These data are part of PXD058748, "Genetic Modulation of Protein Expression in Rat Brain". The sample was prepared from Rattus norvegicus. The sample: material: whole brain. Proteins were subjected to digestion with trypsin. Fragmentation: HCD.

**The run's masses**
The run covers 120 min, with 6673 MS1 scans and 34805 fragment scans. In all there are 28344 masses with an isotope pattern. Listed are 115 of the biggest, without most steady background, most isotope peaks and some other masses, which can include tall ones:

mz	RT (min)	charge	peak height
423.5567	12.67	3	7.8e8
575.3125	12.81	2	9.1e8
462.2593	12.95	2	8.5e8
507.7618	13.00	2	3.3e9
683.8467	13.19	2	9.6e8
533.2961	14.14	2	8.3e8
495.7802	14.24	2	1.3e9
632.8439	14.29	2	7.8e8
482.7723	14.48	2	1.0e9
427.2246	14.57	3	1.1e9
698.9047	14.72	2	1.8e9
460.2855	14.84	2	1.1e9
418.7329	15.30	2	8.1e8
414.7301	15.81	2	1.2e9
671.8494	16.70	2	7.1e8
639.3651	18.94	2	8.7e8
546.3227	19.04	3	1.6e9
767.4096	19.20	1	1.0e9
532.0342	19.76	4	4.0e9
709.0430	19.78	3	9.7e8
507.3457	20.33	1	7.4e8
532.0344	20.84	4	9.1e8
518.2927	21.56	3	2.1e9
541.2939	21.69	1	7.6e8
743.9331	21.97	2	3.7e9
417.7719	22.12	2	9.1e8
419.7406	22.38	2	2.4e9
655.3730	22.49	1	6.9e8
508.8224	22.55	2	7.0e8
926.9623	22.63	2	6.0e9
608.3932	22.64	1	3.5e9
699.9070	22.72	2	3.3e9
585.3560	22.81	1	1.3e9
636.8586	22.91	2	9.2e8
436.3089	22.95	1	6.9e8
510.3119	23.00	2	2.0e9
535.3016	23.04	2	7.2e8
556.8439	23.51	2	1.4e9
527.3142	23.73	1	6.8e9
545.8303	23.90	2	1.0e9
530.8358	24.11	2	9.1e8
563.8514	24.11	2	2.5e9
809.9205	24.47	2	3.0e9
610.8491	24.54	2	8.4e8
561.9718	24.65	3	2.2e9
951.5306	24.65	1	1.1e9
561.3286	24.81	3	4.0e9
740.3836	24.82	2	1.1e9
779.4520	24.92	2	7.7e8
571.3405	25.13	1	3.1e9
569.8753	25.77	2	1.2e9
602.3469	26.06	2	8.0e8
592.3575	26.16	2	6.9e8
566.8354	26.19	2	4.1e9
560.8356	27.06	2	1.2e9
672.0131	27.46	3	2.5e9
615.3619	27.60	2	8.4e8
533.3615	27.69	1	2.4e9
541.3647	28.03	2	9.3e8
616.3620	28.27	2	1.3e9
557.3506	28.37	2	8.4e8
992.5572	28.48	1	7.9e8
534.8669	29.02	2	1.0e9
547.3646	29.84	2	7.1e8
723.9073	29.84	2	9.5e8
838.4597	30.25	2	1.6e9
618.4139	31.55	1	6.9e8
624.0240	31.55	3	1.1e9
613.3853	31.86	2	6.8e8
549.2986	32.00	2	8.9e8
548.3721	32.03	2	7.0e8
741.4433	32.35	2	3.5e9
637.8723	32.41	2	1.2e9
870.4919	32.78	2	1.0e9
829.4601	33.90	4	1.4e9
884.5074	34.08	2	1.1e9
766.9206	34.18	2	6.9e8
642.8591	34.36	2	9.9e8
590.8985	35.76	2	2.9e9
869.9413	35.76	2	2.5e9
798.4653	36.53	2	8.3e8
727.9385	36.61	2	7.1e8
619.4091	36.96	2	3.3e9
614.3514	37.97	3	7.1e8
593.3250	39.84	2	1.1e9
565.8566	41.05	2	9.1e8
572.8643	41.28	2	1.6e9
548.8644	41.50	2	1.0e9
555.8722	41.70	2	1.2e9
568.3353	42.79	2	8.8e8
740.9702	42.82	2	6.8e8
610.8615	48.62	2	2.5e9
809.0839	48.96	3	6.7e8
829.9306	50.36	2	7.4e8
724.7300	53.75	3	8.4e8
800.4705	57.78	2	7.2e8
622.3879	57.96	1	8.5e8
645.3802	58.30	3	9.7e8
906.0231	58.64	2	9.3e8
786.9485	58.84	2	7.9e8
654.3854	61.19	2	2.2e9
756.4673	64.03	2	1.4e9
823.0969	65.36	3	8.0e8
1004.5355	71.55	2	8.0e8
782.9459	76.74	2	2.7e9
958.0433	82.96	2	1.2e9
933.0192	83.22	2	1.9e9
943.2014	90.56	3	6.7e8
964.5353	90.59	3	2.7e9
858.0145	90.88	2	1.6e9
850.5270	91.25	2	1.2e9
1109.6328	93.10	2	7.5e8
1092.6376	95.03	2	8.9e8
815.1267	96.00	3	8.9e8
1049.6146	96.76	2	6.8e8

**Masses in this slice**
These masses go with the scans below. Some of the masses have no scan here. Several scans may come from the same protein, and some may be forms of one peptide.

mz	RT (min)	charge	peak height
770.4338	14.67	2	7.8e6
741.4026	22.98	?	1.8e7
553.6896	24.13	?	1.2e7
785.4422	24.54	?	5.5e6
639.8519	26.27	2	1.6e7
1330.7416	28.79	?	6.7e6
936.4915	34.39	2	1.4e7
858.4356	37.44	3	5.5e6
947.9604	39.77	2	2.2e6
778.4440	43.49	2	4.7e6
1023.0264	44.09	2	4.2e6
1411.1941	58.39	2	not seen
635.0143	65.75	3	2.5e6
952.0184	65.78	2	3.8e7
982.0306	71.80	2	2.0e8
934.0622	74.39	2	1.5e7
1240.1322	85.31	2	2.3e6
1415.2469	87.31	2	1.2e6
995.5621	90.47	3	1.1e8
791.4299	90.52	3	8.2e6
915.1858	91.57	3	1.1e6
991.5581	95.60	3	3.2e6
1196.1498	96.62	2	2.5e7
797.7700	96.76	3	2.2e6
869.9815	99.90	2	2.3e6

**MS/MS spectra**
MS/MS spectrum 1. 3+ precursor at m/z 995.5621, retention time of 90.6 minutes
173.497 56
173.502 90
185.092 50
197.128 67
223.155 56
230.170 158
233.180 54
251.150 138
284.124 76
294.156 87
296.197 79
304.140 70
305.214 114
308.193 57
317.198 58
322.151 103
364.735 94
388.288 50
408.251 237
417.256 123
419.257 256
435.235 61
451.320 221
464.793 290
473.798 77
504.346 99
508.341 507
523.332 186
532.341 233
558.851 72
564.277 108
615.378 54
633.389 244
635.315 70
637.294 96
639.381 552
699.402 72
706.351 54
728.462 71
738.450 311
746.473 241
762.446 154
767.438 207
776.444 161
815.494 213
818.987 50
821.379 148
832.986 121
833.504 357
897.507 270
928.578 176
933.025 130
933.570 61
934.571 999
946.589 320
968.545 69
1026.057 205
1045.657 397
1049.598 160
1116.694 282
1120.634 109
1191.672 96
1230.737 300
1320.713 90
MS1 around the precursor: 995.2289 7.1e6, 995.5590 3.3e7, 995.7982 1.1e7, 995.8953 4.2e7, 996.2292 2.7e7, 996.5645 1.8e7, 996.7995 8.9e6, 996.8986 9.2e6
Identified fragments:
m/z 185.09: PS internal
m/z 197.13: PV internal
m/z 223.16: HL-CO internal
m/z 251.15: HL internal
m/z 284.12: ADP internal
m/z 296.20: PVV internal
m/z 304.14: PSH-H2O internal
m/z 305.21: cleaved tag
m/z 322.15: PSH internal
m/z 419.26: b1
m/z 435.24: PSHL internal
m/z 451.32: y1
m/z 504.35: a2
m/z 508.34: y2
m/z 532.34: b2
m/z 564.28: PSHLE internal
m/z 615.38: b3-H2O
m/z 633.39: b3
m/z 635.32: PSHLEA internal
m/z 639.38: y3
m/z 728.46: b4-H2O
m/z 738.45: y4
m/z 746.47: b4
m/z 767.44: b12-H2O^2
m/z 776.44: b12^2
m/z 815.49: b5-H2O
m/z 832.99: b13^2
m/z 833.50: b5
m/z 897.51: b14^2
m/z 928.58: b6-H2O
m/z 933.03: b15^2
m/z 934.57: y6
m/z 946.59: b6
m/z 968.55: b16^2
m/z 1026.06: b17^2
m/z 1045.66: b7
m/z 1049.60: y7
m/z 1116.69: b8
m/z 1120.63: y8
m/z 1191.67: y9
m/z 1230.74: b9
m/z 1320.71: y10
Proposed sequence: (tmtpro)-NITLSLVANPSHLEAADPVVMGK(tmtpro) [99%]

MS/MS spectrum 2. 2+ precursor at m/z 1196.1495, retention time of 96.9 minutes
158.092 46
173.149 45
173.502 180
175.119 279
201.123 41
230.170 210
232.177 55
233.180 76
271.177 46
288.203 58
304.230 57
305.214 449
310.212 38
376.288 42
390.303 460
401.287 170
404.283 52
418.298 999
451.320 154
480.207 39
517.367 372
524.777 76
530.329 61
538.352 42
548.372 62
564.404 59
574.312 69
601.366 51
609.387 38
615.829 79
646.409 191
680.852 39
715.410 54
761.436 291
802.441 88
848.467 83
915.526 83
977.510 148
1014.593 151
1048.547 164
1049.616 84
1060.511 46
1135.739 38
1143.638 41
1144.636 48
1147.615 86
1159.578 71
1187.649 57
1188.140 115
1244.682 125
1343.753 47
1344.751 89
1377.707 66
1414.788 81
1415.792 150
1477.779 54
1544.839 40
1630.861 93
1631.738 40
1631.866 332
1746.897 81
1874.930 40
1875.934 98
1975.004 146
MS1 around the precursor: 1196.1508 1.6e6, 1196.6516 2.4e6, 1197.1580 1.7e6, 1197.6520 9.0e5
Identified fragments:
m/z 158.09: y1-NH3
m/z 175.12: y1
m/z 201.12: VT internal
m/z 271.18: y2-NH3
m/z 288.20: y2
m/z 305.21: cleaved tag
m/z 390.30: a1
m/z 401.29: y3
m/z 418.30: b1
m/z 517.37: b2
m/z 530.33: y4
m/z 601.37: y5
m/z 646.41: b3
m/z 715.41: y6
m/z 761.44: b4
m/z 802.44: y7
m/z 848.47: b5
m/z 915.53: y8
m/z 977.51: b6
m/z 1014.59: y9
m/z 1048.55: b7
m/z 1143.64: y10
m/z 1144.64: y10 iso1
m/z 1147.62: b8
m/z 1244.68: y11
m/z 1343.75: y12
m/z 1377.71: b10
m/z 1414.79: y13
m/z 1630.86: y15
m/z 1874.93: y17
Proposed sequence: (tmtpro)-IVEDSEAVTEVLSNAELLR [99%]

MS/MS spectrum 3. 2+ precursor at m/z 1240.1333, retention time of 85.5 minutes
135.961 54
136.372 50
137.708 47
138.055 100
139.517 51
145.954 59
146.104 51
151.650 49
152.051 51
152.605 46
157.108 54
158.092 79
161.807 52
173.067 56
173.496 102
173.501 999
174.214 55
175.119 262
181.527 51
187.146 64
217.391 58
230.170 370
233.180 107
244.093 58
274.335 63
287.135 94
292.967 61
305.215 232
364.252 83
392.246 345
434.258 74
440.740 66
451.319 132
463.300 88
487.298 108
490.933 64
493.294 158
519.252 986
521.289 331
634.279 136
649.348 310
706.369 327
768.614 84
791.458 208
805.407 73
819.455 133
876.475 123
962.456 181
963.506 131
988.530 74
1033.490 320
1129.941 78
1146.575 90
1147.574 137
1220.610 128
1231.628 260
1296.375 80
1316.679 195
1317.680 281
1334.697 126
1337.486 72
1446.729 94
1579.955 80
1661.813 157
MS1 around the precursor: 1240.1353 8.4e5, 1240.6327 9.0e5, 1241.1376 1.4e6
Identified fragments:
m/z 157.11: y1-H2O
m/z 158.09: y1-NH3
m/z 175.12: y1
m/z 244.09: QD internal
m/z 287.14: y2-NH3
m/z 305.22: cleaved tag
m/z 364.25: a1
m/z 392.25: b1
m/z 493.29: a2
m/z 519.25: y4
m/z 521.29: b2
m/z 634.28: y5
m/z 649.35: b3
m/z 706.37: b4
m/z 791.46: a5
m/z 819.46: b5
m/z 876.48: b6
m/z 962.46: y8
m/z 963.51: b7
m/z 1033.49: y9
m/z 1146.58: y10
m/z 1220.61: b10
m/z 1231.63: precursor-NH3^2
m/z 1316.68: y12
m/z 1317.68: y12 iso1
Proposed sequence: (tmtpro)-SEQGLGSAEGLIASLQDSQER [99%]

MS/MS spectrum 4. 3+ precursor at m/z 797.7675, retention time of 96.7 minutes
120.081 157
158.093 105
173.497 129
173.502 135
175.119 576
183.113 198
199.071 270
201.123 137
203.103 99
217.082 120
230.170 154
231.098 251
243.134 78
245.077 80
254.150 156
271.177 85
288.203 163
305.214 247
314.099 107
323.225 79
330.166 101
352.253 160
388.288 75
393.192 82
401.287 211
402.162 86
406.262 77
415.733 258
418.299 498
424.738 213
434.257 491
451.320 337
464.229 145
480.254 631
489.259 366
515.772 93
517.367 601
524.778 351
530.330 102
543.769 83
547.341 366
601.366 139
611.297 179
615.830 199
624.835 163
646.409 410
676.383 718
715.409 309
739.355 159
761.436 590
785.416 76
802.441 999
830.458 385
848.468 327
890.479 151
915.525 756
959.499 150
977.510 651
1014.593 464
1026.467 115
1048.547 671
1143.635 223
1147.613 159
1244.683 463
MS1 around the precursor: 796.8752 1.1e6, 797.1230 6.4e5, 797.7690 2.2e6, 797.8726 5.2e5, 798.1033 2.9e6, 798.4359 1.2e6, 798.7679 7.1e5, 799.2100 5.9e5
The same neutral mass as scan 2, in a different charge state and at about the same time. The peaks in common include scan 2's y4, y5, y6, y7, y8, y9, y10 and y11.
Identified fragments:
m/z 158.09: y1-NH3
m/z 175.12: y1
m/z 183.11: VT-H2O internal
m/z 199.07: SE-H2O internal
m/z 201.12: VT internal
m/z 203.10: TE-CO internal
m/z 217.08: SE internal
m/z 231.10: TE internal
m/z 243.13: EL internal
m/z 245.08: ED internal
m/z 271.18: y2-NH3
m/z 288.20: y2
m/z 305.21: cleaved tag
m/z 330.17: VTE internal
m/z 401.29: y3
m/z 402.16: SNAE internal
m/z 418.30: b1
m/z 517.37: b2
m/z 530.33: y4
m/z 601.37: y5
m/z 646.41: b3
m/z 715.41: y6
m/z 761.44: b4
m/z 785.42: y7-NH3
m/z 802.44: y7
m/z 830.46: b5-H2O
m/z 848.47: b5
m/z 915.53: y8
m/z 959.50: b6-H2O
m/z 977.51: b6
m/z 1014.59: y9
m/z 1048.55: b7
m/z 1143.64: y10
m/z 1147.61: b8
m/z 1244.68: y11
Proposed sequence: (tmtpro)-IVEDSEAVTEVLSNAELLR [99%]

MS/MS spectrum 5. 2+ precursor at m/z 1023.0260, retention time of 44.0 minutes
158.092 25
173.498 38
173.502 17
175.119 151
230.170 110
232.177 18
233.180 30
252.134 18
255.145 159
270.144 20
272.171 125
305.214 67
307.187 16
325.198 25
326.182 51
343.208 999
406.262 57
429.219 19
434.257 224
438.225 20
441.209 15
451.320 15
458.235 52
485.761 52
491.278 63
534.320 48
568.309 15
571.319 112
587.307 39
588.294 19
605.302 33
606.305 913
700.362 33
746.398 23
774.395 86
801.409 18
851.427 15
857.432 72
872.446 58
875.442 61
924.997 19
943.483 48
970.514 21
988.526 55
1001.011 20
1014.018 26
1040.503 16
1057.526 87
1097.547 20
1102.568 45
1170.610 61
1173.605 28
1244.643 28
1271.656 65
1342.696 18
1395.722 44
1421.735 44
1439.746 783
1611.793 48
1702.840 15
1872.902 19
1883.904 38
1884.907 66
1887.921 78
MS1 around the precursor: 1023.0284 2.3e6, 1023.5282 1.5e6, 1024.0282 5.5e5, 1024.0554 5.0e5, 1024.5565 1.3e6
Identified fragments:
m/z 158.09: y1-NH3
m/z 175.12: y1
m/z 252.13: PAT-H2O internal
m/z 255.15: y2-NH3
m/z 270.14: PAT internal
m/z 272.17: y2
m/z 305.21: cleaved tag
m/z 325.20: y3-H2O
m/z 326.18: y3-NH3
m/z 343.21: y3
m/z 406.26: a1
m/z 434.26: b1
m/z 441.21: y4-NH3
m/z 458.24: y4
m/z 491.28: b2
m/z 568.31: PATINA internal
m/z 571.32: y5
m/z 588.29: b3-H2O
m/z 606.31: b3
m/z 700.36: y6
m/z 746.40: a5
m/z 774.40: b5
m/z 801.41: y7
m/z 857.43: b6-H2O
m/z 872.45: y8
m/z 875.44: b6
m/z 943.48: y9
m/z 970.51: b7-H2O
m/z 988.53: b7
m/z 1014.02: precursor-H2O^2
m/z 1040.50: y10-NH3
m/z 1057.53: y10
m/z 1102.57: b8
m/z 1170.61: y11
m/z 1173.61: b9
m/z 1244.64: b10
m/z 1271.66: y12
m/z 1342.70: y13
m/z 1421.74: y14-H2O
m/z 1439.75: y14
m/z 1611.79: y16
m/z 1702.84: b14
Proposed sequence: (tmtpro)-EGDPATINAATEIDAPR [99%]

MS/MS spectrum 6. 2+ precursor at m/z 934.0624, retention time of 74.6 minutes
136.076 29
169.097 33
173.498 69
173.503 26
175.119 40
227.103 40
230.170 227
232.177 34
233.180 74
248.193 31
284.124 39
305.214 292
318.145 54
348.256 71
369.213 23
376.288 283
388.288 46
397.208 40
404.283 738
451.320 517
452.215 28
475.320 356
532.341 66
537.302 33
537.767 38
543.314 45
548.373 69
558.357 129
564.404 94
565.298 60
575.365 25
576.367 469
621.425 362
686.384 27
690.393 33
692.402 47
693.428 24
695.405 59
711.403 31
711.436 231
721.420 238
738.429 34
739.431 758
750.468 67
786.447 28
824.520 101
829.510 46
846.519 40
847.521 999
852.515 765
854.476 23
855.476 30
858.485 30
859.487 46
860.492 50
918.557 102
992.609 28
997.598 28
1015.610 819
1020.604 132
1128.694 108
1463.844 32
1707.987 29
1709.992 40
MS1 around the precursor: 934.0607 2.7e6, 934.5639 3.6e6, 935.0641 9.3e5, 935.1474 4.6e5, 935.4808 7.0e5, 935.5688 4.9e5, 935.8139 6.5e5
Identified fragments:
m/z 136.08: Imm-Y
m/z 169.10: PA internal
m/z 227.10: PE internal
m/z 284.12: PEG internal
m/z 305.21: cleaved tag
m/z 376.29: a1
m/z 397.21: PEGL internal
m/z 404.28: b1
m/z 451.32: y1
m/z 452.22: PAPEG internal
m/z 475.32: b2
m/z 548.37: a3
m/z 558.36: b3-H2O
m/z 564.40: y2
m/z 565.30: PAPEGL internal
m/z 576.37: b3
m/z 621.43: y3
m/z 711.44: a4
m/z 721.42: b4-H2O
m/z 739.43: b4
m/z 750.47: y4
m/z 824.52: a5
m/z 829.51: y5-H2O
m/z 847.52: y5
m/z 852.52: b5
m/z 918.56: y6
m/z 992.61: a7
m/z 997.60: y7-H2O
m/z 1015.61: y7
m/z 1020.60: b7
m/z 1128.69: y8
m/z 1463.84: y11
Proposed sequence: (tmtpro)-VATYLPAPEGLK(tmtpro) [99%]

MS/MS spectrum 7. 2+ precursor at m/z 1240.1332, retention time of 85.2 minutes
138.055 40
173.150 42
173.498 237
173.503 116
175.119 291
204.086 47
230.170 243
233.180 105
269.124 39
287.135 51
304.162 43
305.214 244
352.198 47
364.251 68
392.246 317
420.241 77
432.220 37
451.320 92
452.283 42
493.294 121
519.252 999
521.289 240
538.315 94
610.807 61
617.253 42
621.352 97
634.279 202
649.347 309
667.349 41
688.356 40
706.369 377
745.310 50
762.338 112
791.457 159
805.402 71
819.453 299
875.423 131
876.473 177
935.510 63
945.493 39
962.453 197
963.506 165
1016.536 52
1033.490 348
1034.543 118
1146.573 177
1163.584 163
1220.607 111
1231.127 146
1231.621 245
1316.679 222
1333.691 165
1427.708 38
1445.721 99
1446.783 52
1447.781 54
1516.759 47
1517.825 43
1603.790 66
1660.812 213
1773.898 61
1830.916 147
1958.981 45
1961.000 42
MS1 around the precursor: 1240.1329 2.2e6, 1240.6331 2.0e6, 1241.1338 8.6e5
Same precursor as scan 3 and at about the same time. The peaks in common include scan 3's b10, y1, y4, y5, y8, y9, y10 and y12.
Identified fragments:
m/z 175.12: y1
m/z 287.14: y2-NH3
m/z 304.16: y2
m/z 305.21: cleaved tag
m/z 364.25: a1
m/z 392.25: b1
m/z 432.22: y3
m/z 493.29: a2
m/z 519.25: y4
m/z 521.29: b2
m/z 617.25: y5-NH3
m/z 621.35: a3
m/z 634.28: y5
m/z 649.35: b3
m/z 688.36: b4-H2O
m/z 706.37: b4
m/z 745.31: y6-NH3
m/z 762.34: y6
m/z 791.46: a5
m/z 819.45: b5
m/z 875.42: y7
m/z 876.47: b6
m/z 935.51: a7
m/z 945.49: b7-H2O
m/z 962.45: y8
m/z 963.51: b7
m/z 1016.54: b8-H2O
m/z 1033.49: y9
m/z 1034.54: b8
m/z 1146.57: y10
m/z 1163.58: b9
m/z 1220.61: b10
m/z 1231.13: precursor-H2O^2
m/z 1231.62: precursor-NH3^2
m/z 1316.68: y12
m/z 1333.69: b11
m/z 1427.71: y13-H2O
m/z 1445.72: y13
m/z 1446.78: b12
m/z 1447.78: b12 iso1
m/z 1516.76: y14
m/z 1517.83: b13
m/z 1603.79: y15
m/z 1660.81: y16
m/z 1773.90: y17
m/z 1830.92: y18
m/z 1958.98: y19
m/z 1961.00: b17
Proposed sequence: (tmtpro)-SEQGLGSAEGLIASLQDSQER [99%]

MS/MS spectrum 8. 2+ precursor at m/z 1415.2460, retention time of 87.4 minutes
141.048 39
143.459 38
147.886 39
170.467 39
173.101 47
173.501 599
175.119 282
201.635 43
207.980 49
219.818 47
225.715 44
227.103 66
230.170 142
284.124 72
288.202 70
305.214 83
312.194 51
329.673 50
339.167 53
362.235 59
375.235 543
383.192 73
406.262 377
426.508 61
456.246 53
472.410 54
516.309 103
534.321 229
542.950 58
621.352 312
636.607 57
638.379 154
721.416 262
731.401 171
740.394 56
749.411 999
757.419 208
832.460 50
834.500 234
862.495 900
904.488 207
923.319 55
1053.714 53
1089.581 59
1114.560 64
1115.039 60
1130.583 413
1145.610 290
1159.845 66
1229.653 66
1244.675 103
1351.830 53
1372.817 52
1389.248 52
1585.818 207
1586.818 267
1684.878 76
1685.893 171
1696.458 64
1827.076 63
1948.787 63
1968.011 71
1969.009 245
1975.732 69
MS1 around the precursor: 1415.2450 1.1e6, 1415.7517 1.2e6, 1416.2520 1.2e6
Identified fragments:
m/z 175.12: y1
m/z 227.10: PE internal
m/z 284.12: PAD internal
m/z 288.20: y2
m/z 305.21: cleaved tag
m/z 375.24: y3
m/z 383.19: PADV internal
m/z 406.26: b1
m/z 456.25: PGTTV internal
m/z 516.31: b2-H2O
m/z 534.32: b2
m/z 621.35: b3
m/z 721.42: a4
m/z 731.40: b4-H2O
m/z 740.39: y7-NH3
m/z 749.41: b4
m/z 757.42: y7
m/z 834.50: a5
m/z 862.50: b5
m/z 904.49: y8
m/z 1130.58: y10
m/z 1145.61: b8
m/z 1229.65: y11
m/z 1244.68: b9
m/z 1585.82: y15
m/z 1586.82: y15 iso1
m/z 1684.88: y16
m/z 1968.01: y19
Proposed sequence: (tmtpro)-TQSQLPADVPGTTVPEFPVADSLR [99%]

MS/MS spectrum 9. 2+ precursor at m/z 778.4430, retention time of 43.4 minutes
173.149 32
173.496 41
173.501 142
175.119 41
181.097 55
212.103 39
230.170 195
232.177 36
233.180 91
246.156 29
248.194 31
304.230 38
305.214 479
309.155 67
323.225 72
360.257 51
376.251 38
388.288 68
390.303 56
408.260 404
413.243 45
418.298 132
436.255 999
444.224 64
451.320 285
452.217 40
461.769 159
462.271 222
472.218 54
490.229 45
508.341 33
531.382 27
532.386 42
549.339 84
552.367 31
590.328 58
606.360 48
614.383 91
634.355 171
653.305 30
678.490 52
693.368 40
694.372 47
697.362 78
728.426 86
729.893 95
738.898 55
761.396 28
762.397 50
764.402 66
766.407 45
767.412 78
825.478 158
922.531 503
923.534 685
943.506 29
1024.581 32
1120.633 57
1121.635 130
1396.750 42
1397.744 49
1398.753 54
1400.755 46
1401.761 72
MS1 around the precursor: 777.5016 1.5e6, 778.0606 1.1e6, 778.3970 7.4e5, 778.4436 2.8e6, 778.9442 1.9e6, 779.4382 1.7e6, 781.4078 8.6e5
Identified fragments:
m/z 212.10: PN internal
m/z 305.21: cleaved tag
m/z 309.16: PPN internal
m/z 408.26: a1
m/z 413.24: y4^2
m/z 436.26: b1
m/z 451.32: y1
m/z 461.77: y5^2
m/z 472.22: PPNY internal
m/z 606.36: a3
m/z 614.38: y2
m/z 634.36: b3
m/z 728.43: y3
m/z 825.48: y4
m/z 922.53: y5
m/z 1120.63: y7
Proposed sequence: (tmtpro)-MPTPPNYK(tmtpro) [99%]

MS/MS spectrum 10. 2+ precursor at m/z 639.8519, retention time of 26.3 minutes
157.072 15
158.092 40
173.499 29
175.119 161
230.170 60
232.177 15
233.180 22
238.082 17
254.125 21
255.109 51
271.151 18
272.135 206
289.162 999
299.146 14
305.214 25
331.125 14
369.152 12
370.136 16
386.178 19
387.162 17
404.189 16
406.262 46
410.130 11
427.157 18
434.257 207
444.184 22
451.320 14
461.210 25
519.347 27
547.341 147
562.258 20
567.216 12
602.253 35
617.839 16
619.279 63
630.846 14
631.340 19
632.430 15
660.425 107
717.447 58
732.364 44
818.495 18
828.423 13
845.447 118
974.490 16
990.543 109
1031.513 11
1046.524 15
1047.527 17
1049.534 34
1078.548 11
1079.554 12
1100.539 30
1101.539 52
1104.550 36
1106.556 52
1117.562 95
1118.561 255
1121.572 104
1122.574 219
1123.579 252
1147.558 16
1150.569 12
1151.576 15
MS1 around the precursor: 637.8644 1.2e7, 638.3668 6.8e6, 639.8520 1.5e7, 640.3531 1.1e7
Identified fragments:
m/z 158.09: y1-NH3
m/z 175.12: y1
m/z 271.15: y2-H2O
m/z 272.14: y2-NH3
m/z 289.16: y2
m/z 305.21: cleaved tag
m/z 331.13: GTGD internal
m/z 386.18: y3-H2O
m/z 387.16: y3-NH3
m/z 404.19: y3
m/z 406.26: a1
m/z 434.26: b1
m/z 444.18: y4-NH3
m/z 461.21: y4
m/z 519.35: a2
m/z 547.34: b2
m/z 562.26: y5
m/z 602.25: y6-NH3
m/z 619.28: y6
m/z 630.85: precursor-H2O^2
m/z 631.34: precursor-NH3^2
m/z 632.43: a3
m/z 660.43: b3
m/z 717.45: b4
m/z 732.36: y7
m/z 818.50: b5
m/z 828.42: y8-NH3
m/z 845.45: y8
m/z 990.54: b7
Proposed sequence: (tmtpro)-ELLGTGDNR [99%]

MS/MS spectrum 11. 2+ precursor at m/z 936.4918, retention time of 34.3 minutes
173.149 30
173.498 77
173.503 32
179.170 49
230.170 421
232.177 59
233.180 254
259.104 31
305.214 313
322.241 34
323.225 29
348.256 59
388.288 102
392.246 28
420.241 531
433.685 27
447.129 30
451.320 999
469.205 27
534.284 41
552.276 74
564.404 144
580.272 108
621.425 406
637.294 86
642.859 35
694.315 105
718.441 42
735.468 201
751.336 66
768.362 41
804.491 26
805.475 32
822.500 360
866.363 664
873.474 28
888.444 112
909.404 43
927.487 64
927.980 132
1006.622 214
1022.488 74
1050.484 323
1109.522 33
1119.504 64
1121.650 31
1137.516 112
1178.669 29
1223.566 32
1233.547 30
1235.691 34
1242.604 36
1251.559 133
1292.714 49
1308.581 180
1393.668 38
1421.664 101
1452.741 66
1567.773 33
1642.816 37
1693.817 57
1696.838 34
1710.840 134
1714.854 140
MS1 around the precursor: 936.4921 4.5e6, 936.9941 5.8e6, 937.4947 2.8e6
Identified fragments:
m/z 259.10: SNG internal
m/z 305.21: cleaved tag
m/z 392.25: a1
m/z 420.24: b1
m/z 451.32: y1
m/z 552.28: a2
m/z 564.40: y2
m/z 580.27: b2
m/z 621.43: y3
m/z 637.29: b3
m/z 694.32: b4
m/z 718.44: y4-NH3
m/z 735.47: y4
m/z 751.34: b5
m/z 804.49: y5-H2O
m/z 805.48: y5-NH3
m/z 822.50: y5
m/z 866.36: b6
m/z 927.49: precursor-H2O^2
m/z 927.98: precursor-NH3^2
m/z 1006.62: y7
m/z 1022.49: a8
m/z 1050.48: b8
m/z 1109.52: a9
m/z 1119.50: b9-H2O
m/z 1121.65: y8
m/z 1137.52: b9
m/z 1178.67: y9
m/z 1223.57: a10
m/z 1233.55: b10-H2O
m/z 1235.69: y10
m/z 1251.56: b10
m/z 1292.71: y11
m/z 1308.58: b11
m/z 1393.67: a12
m/z 1421.66: b12
m/z 1452.74: y12
Proposed sequence: (tmtpro)-DC(cam)GGGDALSNGIK(tmtpro) [99%]

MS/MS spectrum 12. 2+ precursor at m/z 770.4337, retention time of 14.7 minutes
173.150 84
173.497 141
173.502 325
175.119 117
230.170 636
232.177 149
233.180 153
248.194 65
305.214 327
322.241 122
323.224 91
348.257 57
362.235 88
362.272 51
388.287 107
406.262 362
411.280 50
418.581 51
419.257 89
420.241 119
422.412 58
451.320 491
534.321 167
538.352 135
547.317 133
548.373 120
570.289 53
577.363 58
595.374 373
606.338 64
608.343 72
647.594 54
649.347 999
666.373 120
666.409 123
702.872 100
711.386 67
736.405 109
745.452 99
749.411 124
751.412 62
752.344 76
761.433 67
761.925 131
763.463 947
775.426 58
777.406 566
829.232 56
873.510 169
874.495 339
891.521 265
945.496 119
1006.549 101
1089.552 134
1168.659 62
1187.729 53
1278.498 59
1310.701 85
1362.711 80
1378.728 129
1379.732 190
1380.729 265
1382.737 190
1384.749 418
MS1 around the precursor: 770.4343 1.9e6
Identified fragments:
m/z 305.21: cleaved tag
m/z 406.26: b1
m/z 451.32: y1
m/z 534.32: b2
m/z 538.35: y2
m/z 577.36: y3-H2O
m/z 595.37: y3
m/z 649.35: b3
m/z 666.41: y4
m/z 745.45: y5-H2O
m/z 749.41: a4
m/z 761.43: precursor-H2O^2
m/z 761.93: precursor-NH3^2
m/z 763.46: y5
m/z 777.41: b4
m/z 873.51: y6-H2O
m/z 874.50: y6-NH3
m/z 891.52: y6
m/z 945.50: b6
m/z 1006.55: y7
m/z 1089.55: b8
Proposed sequence: (tmtpro)-TQDQPAGSK(tmtpro) [99%]

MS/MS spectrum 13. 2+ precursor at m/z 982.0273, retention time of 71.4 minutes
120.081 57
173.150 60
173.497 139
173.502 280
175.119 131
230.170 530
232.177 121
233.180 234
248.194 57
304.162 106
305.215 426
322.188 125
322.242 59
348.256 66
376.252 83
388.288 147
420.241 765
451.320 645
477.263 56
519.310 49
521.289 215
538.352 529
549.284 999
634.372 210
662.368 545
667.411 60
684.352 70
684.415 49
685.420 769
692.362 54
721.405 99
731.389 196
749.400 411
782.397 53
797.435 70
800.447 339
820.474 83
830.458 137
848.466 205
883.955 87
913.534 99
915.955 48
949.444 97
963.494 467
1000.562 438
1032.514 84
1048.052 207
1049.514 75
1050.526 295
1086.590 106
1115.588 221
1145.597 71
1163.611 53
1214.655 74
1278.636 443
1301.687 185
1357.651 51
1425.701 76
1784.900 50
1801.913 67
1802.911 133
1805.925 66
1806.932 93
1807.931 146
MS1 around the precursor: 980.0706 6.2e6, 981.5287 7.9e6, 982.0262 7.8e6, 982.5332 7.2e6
Identified fragments:
m/z 120.08: Imm-F
m/z 305.22: cleaved tag
m/z 420.24: b1
m/z 451.32: y1
m/z 521.29: a2
m/z 538.35: y2
m/z 549.28: b2
m/z 634.37: a3
m/z 662.37: b3
m/z 667.41: y3-H2O
m/z 685.42: y3
m/z 721.41: a4
m/z 731.39: b4-H2O
m/z 749.40: b4
m/z 800.45: y4
m/z 820.47: a5
m/z 830.46: b5-H2O
m/z 848.47: b5
m/z 913.53: y5
m/z 963.49: b6
m/z 1000.56: y6
m/z 1032.51: b7-H2O
m/z 1050.53: b7
m/z 1115.59: y7
m/z 1145.60: b8-H2O
m/z 1163.61: b8
m/z 1214.66: y8
m/z 1278.64: b9
m/z 1301.69: y9
m/z 1425.70: b10
Proposed sequence: (tmtpro)-DEISVDSLDFSK(tmtpro) [99%]

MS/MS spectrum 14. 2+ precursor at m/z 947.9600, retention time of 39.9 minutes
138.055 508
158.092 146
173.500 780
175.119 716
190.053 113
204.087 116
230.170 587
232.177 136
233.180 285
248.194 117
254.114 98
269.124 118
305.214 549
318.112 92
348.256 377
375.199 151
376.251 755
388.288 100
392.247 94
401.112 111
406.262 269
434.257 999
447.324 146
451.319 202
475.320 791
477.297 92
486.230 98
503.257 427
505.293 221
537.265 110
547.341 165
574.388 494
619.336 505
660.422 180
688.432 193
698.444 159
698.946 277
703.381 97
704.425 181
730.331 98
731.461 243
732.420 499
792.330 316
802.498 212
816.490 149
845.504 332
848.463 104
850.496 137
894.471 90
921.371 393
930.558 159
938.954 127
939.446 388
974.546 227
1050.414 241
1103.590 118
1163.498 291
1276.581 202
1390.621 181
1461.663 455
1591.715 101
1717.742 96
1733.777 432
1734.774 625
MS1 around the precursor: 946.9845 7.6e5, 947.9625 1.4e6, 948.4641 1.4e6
Identified fragments:
m/z 158.09: y1-NH3
m/z 175.12: y1
m/z 305.21: cleaved tag
m/z 375.20: y3
m/z 406.26: a1
m/z 434.26: b1
m/z 477.30: a2
m/z 486.23: y4-NH3
m/z 503.26: y4
m/z 505.29: b2
m/z 619.34: b3
m/z 704.43: a4
m/z 732.42: b4
m/z 792.33: y6
m/z 845.50: b5
m/z 921.37: y7
m/z 938.95: precursor-H2O^2
m/z 939.45: precursor-NH3^2
m/z 974.55: b6
m/z 1050.41: y8
m/z 1103.59: b7
m/z 1163.50: y9
m/z 1276.58: y10
m/z 1390.62: y11
m/z 1461.66: y12
Proposed sequence: (tmtpro)-EANLLEEC(cam)EQAER [99%]

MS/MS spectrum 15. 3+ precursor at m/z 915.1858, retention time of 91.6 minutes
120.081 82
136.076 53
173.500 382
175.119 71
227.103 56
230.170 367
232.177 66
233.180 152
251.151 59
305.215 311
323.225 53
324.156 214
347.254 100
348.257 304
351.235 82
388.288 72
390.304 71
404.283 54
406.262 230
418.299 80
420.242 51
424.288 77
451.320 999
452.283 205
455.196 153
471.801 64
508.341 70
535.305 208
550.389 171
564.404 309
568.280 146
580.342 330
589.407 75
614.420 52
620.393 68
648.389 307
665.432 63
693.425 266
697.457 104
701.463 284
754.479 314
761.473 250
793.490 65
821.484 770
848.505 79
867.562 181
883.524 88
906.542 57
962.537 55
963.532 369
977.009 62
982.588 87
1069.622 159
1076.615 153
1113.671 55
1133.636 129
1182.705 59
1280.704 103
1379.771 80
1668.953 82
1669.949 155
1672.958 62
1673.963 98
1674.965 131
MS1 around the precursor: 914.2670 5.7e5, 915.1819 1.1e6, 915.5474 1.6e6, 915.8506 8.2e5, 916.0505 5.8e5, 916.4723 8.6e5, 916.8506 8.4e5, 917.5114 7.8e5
Identified fragments:
m/z 120.08: Imm-F
m/z 305.22: cleaved tag
m/z 324.16: PPE internal
m/z 351.24: y3^2
m/z 424.29: a1
m/z 451.32: y1
m/z 452.28: b1
m/z 455.20: PPEM internal
m/z 471.80: y5^2
m/z 564.40: y2
m/z 568.28: PPEMI internal
m/z 580.34: b2
m/z 665.43: a3
m/z 693.43: b3
m/z 701.46: y3
m/z 793.49: a4
m/z 821.48: b4
m/z 1113.67: y7
Proposed sequence: (tmtpro)-FQIQPPEMIIEGNQLHIK(tmtpro) [99%]

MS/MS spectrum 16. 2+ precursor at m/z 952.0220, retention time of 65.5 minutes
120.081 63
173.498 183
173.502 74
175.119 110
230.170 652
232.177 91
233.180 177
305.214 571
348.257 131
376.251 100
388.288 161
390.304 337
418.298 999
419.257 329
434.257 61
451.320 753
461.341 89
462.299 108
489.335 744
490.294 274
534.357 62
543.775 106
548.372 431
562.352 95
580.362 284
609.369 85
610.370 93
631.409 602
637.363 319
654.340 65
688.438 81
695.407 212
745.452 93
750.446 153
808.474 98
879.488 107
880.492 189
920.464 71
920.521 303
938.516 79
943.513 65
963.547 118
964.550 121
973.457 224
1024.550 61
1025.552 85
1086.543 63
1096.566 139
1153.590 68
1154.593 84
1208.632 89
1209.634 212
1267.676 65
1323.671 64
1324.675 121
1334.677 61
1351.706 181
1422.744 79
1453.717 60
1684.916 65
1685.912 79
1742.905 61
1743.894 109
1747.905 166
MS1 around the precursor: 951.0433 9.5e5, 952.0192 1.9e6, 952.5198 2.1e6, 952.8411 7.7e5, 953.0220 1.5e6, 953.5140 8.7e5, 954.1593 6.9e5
Identified fragments:
m/z 120.08: Imm-F
m/z 305.21: cleaved tag
m/z 419.26: b1
m/z 451.32: y1
m/z 462.30: a2
m/z 490.29: b2
m/z 562.35: y2-H2O
m/z 580.36: y2
m/z 609.37: a3
m/z 637.36: b3
m/z 750.45: b4
m/z 808.47: y4
m/z 879.49: b5
m/z 943.51: precursor-NH3^2
m/z 1024.55: y6
m/z 1153.59: y7
m/z 1154.59: y7 iso1
m/z 1323.67: b9
Proposed sequence: (tmtpro)-NAFLESELDEK(tmtpro) [99%]

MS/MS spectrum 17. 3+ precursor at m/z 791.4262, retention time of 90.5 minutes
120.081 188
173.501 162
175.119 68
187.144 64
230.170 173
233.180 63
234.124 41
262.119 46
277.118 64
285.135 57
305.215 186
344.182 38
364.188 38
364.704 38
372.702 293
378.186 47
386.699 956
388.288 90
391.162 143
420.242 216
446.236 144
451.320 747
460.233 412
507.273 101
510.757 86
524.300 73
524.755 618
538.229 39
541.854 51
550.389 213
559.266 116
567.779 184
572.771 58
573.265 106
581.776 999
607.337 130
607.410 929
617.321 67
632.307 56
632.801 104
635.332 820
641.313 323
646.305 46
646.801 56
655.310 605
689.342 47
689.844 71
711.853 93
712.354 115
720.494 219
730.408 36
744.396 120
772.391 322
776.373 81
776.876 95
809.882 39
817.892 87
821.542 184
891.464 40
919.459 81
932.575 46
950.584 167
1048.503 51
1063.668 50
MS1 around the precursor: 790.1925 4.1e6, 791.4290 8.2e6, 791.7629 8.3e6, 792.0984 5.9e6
Identified fragments:
m/z 120.08: Imm-F
m/z 234.12: NF-CO internal
m/z 262.12: NF internal
m/z 277.12: FE internal
m/z 285.14: HF internal
m/z 305.22: cleaved tag
m/z 344.18: LET internal
m/z 378.19: b4-NH3^2
m/z 386.70: b4^2
m/z 391.16: FEN internal
m/z 420.24: b1
m/z 451.32: y1
m/z 460.23: b5^2
m/z 507.27: b2
m/z 524.76: b6^2
m/z 538.23: FENF internal
m/z 550.39: y2
m/z 572.77: b7-H2O^2
m/z 573.27: b7-NH3^2
m/z 581.78: b7^2
m/z 607.34: a3
m/z 607.41: y3
m/z 617.32: b3-H2O
m/z 635.33: b3
m/z 646.31: b8-H2O^2
m/z 646.80: b8-NH3^2
m/z 655.31: b8^2
m/z 711.85: b9^2
m/z 712.35: b9^2 iso1
m/z 720.49: y4
m/z 744.40: a4
m/z 772.39: b4
m/z 776.37: b10^2
m/z 776.88: b10^2 iso1
m/z 817.89: b11-H2O^2
m/z 821.54: y5
m/z 891.46: a5
m/z 919.46: b5
m/z 932.58: y6-H2O
m/z 950.58: y6
m/z 1048.50: b6
m/z 1063.67: y7
Proposed sequence: (tmtpro)-DSQHFENFLETIGVK(tmtpro) [99%]

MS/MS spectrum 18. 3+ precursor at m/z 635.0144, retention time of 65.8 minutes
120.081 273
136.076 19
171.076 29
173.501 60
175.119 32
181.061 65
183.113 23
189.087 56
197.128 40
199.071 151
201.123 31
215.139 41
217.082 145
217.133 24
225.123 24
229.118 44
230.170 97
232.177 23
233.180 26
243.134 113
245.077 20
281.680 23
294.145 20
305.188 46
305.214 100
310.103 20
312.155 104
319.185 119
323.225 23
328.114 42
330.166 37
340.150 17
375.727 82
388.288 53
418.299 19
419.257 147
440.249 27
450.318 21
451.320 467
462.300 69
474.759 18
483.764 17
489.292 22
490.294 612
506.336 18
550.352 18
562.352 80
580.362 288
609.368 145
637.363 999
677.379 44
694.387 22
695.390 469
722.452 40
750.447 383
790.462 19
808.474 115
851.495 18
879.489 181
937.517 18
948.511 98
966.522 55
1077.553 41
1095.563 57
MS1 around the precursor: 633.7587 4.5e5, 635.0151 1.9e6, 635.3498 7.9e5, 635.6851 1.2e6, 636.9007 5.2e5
The same neutral mass as scan 16, at another charge and at about the same time. Recurring here: that scan's b1, b2, b3, b4, b5, y1, y2 and y4.
Identified fragments:
m/z 120.08: Imm-F
m/z 189.09: ES-CO internal
m/z 199.07: ES-H2O internal
m/z 201.12: LD-CO internal
m/z 215.14: LE-CO internal
m/z 217.08: ES internal
m/z 225.12: LE-H2O internal
m/z 229.12: LD internal
m/z 243.13: LE internal
m/z 245.08: DE internal
m/z 281.68: y2-H2O^2
m/z 305.21: cleaved tag
m/z 312.16: LES-H2O internal
m/z 330.17: LES internal
m/z 419.26: b1
m/z 451.32: y1
m/z 462.30: a2
m/z 490.29: b2
m/z 562.35: y2-H2O
m/z 580.36: y2
m/z 609.37: a3
m/z 637.36: b3
m/z 677.38: y3-H2O
m/z 695.39: y3
m/z 722.45: a4
m/z 750.45: b4
m/z 790.46: y4-H2O
m/z 808.47: y4
m/z 851.50: a5
m/z 879.49: b5
m/z 937.52: y5
m/z 948.51: b6-H2O
m/z 966.52: b6
m/z 1077.55: b7-H2O
m/z 1095.56: b7
Proposed sequence: (tmtpro)-NAFLESELDEK(tmtpro) [99%]

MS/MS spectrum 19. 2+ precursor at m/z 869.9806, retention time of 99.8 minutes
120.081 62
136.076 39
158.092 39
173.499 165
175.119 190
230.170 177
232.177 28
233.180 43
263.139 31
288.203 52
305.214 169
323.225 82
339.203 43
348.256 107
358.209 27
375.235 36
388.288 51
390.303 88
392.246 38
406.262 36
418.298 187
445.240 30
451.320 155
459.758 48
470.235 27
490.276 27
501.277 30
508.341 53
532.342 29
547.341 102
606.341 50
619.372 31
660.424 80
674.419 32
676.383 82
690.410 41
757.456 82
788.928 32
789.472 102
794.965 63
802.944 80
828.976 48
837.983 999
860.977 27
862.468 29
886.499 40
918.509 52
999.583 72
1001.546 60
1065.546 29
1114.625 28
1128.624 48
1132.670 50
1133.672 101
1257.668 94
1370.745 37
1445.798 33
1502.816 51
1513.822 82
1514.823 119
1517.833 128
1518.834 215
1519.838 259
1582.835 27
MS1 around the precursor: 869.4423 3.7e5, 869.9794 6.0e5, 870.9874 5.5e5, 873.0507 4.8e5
Identified fragments:
m/z 158.09: y1-NH3
m/z 175.12: y1
m/z 288.20: y2
m/z 305.21: cleaved tag
m/z 358.21: y3-NH3
m/z 375.24: y3
m/z 390.30: a1
m/z 418.30: b1
m/z 445.24: y4-NH3
m/z 547.34: b2
m/z 674.42: y6
m/z 676.38: b3
m/z 757.46: y7-CH4SO
m/z 789.47: b4
m/z 837.98: precursor-CH4SO^2
m/z 860.98: precursor-H2O^2
m/z 886.50: y8-CH4SO
m/z 918.51: b5
m/z 999.58: y9-CH4SO
m/z 1001.55: b6-CH4SO
m/z 1065.55: b6
m/z 1114.63: b7-CH4SO
m/z 1128.62: y10-CH4SO
m/z 1257.67: y11-CH4SO
Proposed sequence: (tmtpro)-LEELEM(ox)LVSSLR [99%]

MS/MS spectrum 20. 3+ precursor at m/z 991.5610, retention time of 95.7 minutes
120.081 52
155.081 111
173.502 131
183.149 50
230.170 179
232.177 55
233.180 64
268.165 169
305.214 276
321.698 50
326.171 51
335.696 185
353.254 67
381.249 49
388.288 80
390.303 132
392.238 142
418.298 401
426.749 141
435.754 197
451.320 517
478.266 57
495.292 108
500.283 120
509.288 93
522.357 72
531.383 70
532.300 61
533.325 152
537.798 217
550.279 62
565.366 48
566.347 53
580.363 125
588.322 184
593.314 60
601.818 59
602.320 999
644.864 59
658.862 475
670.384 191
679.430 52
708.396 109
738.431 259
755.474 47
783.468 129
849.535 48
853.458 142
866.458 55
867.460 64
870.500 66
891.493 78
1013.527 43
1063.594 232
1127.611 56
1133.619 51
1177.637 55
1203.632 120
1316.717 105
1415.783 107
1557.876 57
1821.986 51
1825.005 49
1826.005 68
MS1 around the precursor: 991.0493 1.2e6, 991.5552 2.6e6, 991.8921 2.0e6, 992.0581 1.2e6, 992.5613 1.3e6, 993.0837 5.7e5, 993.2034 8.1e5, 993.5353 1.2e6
Identified fragments:
m/z 120.08: Imm-F
m/z 155.08: PG internal
m/z 268.17: PGI internal
m/z 305.21: cleaved tag
m/z 326.17: PLD internal
m/z 335.70: b3^2
m/z 381.25: PGII internal
m/z 390.30: a1
m/z 392.24: b4^2
m/z 418.30: b1
m/z 426.75: b5-H2O^2
m/z 435.75: b5^2
m/z 451.32: y1
m/z 495.29: PGIIN internal
m/z 500.28: b6-H2O^2
m/z 509.29: b6^2
m/z 532.30: y7^2
m/z 533.33: b2
m/z 537.80: b7^2
m/z 580.36: y2
m/z 593.31: b8-H2O^2
m/z 602.32: b8^2
m/z 658.86: b9^2
m/z 670.38: b3
m/z 708.40: b10^2
m/z 738.43: y4
m/z 755.47: a4
m/z 783.47: b4
m/z 853.46: y5
m/z 870.50: b5
m/z 1063.59: y7
m/z 1177.64: y8
m/z 1203.63: b8
m/z 1316.72: b9
m/z 1415.78: b10
m/z 1557.88: y12
Proposed sequence: (tmtpro)-IDHLSFGELVPGIINPLDGTEK(tmtpro) [99%]
Probable second peptide in the scan: (tmtpro)-LLGMGDIEGLIDK(tmtpro) (2+, m/z 991.58): b2 531.38, y2 566.35, y3 679.43, y5 849.54, b6 891.49, b8 1133.62

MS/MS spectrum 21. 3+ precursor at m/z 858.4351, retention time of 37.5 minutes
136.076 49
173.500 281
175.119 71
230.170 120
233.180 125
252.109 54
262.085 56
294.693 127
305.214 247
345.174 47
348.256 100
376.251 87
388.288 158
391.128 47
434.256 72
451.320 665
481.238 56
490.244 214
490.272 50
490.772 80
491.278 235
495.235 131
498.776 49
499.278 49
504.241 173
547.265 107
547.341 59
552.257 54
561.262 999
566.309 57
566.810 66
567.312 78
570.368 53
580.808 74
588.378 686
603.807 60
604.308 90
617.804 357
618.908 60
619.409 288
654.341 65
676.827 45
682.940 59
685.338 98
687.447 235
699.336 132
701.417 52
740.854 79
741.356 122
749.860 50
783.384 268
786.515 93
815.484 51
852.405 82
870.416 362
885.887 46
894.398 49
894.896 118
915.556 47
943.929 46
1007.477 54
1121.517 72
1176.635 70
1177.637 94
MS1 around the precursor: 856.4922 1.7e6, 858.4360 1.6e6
Identified fragments:
m/z 136.08: Imm-Y
m/z 252.11: HN internal
m/z 262.09: TC(cam) internal
m/z 294.69: y2^2
m/z 305.21: cleaved tag
m/z 348.26: a1
m/z 376.25: b1
m/z 391.13: TC(cam)E internal
m/z 451.32: y1
m/z 491.28: b2
m/z 495.24: b6-H2O^2
m/z 504.24: b6^2
m/z 552.26: b7-H2O^2
m/z 561.26: b7^2
m/z 570.37: y2-H2O
m/z 588.38: y2
m/z 617.80: b8^2
m/z 654.34: b3
m/z 687.45: y3
m/z 699.34: b9^2
m/z 740.85: b10-H2O^2
m/z 741.36: b10-H2O^2 iso1
m/z 749.86: b10^2
m/z 783.38: b4
m/z 786.52: y4
m/z 852.41: b5-H2O
m/z 870.42: b5
m/z 885.89: b12-NH3^2
m/z 894.40: b12^2
m/z 915.56: y5
m/z 943.93: b13^2
m/z 1007.48: b6
m/z 1121.52: b7
m/z 1176.64: y7
m/z 1177.64: y7 iso1
Proposed sequence: (tmtpro)-ADYESHNLYTC(cam)EVVHK(tmtpro) [99%]

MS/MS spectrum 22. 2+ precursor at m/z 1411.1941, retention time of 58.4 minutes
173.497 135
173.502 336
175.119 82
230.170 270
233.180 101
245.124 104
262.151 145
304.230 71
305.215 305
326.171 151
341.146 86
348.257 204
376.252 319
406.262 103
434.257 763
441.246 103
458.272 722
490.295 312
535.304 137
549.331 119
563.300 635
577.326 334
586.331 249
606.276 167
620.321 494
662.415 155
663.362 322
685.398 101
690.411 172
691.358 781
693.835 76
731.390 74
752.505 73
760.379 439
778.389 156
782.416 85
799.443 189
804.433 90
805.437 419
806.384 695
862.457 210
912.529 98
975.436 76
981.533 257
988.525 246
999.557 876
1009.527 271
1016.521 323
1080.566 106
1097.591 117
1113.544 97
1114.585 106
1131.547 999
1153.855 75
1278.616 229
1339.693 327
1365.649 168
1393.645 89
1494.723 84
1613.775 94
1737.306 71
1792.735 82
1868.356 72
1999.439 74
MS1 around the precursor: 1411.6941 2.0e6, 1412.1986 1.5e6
Identified fragments:
m/z 175.12: y1
m/z 245.12: y2-NH3
m/z 262.15: y2
m/z 305.22: cleaved tag
m/z 341.15: PQD internal
m/z 348.26: a1
m/z 376.25: b1
m/z 441.25: y4-NH3
m/z 458.27: y4
m/z 490.30: b2
m/z 549.33: a3
m/z 577.33: b3
m/z 586.33: y5
m/z 662.42: a4
m/z 685.40: y6
m/z 690.41: b4
m/z 782.42: y7-NH3
m/z 799.44: y7
m/z 805.44: b5
m/z 862.46: b6
m/z 912.53: y8
m/z 981.53: a7
m/z 999.56: y9
m/z 1009.53: b7
m/z 1080.57: b8
m/z 1114.59: y10
m/z 1339.69: y12
m/z 1613.78: y14
Proposed sequence: (tmtpro)-ANSLDGFAQNC(cam)PQDSINVQPVSR [99%]

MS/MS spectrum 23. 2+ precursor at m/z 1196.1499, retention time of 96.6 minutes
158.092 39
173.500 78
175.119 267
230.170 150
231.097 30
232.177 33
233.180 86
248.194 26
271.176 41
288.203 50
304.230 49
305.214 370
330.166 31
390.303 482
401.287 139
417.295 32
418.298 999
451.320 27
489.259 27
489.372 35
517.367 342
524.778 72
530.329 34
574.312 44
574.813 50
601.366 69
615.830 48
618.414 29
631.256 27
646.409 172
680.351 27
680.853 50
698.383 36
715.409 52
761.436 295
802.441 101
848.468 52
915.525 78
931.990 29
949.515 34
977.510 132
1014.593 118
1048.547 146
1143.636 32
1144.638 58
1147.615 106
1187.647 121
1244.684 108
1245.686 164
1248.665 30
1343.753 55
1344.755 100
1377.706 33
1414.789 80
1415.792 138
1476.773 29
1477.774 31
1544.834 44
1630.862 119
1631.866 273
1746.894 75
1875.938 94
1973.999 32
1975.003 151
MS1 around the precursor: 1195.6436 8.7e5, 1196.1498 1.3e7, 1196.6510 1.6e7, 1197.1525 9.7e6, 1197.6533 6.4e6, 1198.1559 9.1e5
The same precursor as scan 2 and at about the same time. Shared peaks include scan 2's y7, y8, y9, y10, y11, y12, y13 and y15.
Identified fragments:
m/z 158.09: y1-NH3
m/z 175.12: y1
m/z 231.10: TE internal
m/z 271.18: y2-NH3
m/z 288.20: y2
m/z 305.21: cleaved tag
m/z 330.17: VTE internal
m/z 390.30: a1
m/z 401.29: y3
m/z 418.30: b1
m/z 489.37: a2
m/z 517.37: b2
m/z 530.33: y4
m/z 601.37: y5
m/z 618.41: a3
m/z 646.41: b3
m/z 698.38: y6-NH3
m/z 715.41: y6
m/z 761.44: b4
m/z 802.44: y7
m/z 848.47: b5
m/z 915.53: y8
m/z 949.52: a6
m/z 977.51: b6
m/z 1014.59: y9
m/z 1048.55: b7
m/z 1143.64: y10
m/z 1147.62: b8
m/z 1187.65: precursor-NH3^2
m/z 1244.68: y11
m/z 1245.69: y11 iso1
m/z 1248.67: b9
m/z 1343.75: y12
m/z 1377.71: b10
m/z 1414.79: y13
m/z 1415.79: y13 iso1
m/z 1476.77: b11
m/z 1477.77: b11 iso1
m/z 1630.86: y15
m/z 1974.00: y18
Proposed sequence: (tmtpro)-IVEDSEAVTEVLSNAELLR [99%]

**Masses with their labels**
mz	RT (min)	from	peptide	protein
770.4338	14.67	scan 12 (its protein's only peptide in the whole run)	(tmtpro)-TQDQPAGSK(tmtpro)	Arhgap23 (rests on one peptide)
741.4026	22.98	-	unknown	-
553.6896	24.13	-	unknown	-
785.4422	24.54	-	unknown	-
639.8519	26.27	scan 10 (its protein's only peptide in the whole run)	(tmtpro)-ELLGTGDNR	Penk (rests on one peptide)
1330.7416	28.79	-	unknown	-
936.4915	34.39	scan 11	(tmtpro)-DC(cam)GGGDALSNGIK(tmtpro)	Osbpl1a
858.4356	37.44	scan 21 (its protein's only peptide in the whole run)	(tmtpro)-ADYESHNLYTC(cam)EVVHK(tmtpro)	LOC500183 protein (Q4KM66) (rests on one peptide)
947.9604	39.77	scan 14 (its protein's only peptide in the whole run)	(tmtpro)-EANLLEEC(cam)EQAER	Ero1a (rests on one peptide)
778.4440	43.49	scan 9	(tmtpro)-MPTPPNYK(tmtpro)	Tkt
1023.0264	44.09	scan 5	(tmtpro)-EGDPATINAATEIDAPR	Tnc
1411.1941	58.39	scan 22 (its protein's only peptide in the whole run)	(tmtpro)-ANSLDGFAQNC(cam)PQDSINVQPVSR	Sphkap (rests on one peptide)
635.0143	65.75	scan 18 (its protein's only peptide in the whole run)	(tmtpro)-NAFLESELDEK(tmtpro)	Nde1 (or a close relative) (rests on one peptide)
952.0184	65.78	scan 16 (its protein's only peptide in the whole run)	(tmtpro)-NAFLESELDEK(tmtpro)	Nde1 (or a close relative) (rests on one peptide)
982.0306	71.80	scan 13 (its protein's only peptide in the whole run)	(tmtpro)-DEISVDSLDFSK(tmtpro)	Ppp2r2b (rests on one peptide)
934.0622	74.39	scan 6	(tmtpro)-VATYLPAPEGLK(tmtpro)	Tnc
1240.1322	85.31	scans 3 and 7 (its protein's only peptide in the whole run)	(tmtpro)-SEQGLGSAEGLIASLQDSQER	Fam184a (rests on one peptide)
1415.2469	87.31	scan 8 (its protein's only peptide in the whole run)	(tmtpro)-TQSQLPADVPGTTVPEFPVADSLR	Dop1b (rests on one peptide)
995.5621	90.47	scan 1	(tmtpro)-NITLSLVANPSHLEAADPVVMGK(tmtpro)	Ogdh
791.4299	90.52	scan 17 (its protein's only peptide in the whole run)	(tmtpro)-DSQHFENFLETIGVK(tmtpro)	Ccm2 (rests on one peptide)
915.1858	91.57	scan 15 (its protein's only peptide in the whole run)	(tmtpro)-FQIQPPEMIIEGNQLHIK(tmtpro)	Pecam1 (rests on one peptide)
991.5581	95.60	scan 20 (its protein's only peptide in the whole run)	(tmtpro)-IDHLSFGELVPGIINPLDGTEK(tmtpro)	Ergic2 (rests on one peptide)
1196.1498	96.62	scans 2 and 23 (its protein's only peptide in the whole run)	(tmtpro)-IVEDSEAVTEVLSNAELLR	Psmd5 (rests on one peptide)
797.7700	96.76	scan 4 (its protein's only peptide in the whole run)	(tmtpro)-IVEDSEAVTEVLSNAELLR	Psmd5 (rests on one peptide)
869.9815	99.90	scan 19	(tmtpro)-LEELEM(ox)LVSSLR	Tnc

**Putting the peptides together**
- Scans 5, 6 and 19: 3 peptides of Tenascin (Tnc, A0A8I6ARC1). These scans cover residues 126-137, 708-719 and 973-989 of its 2202 residues.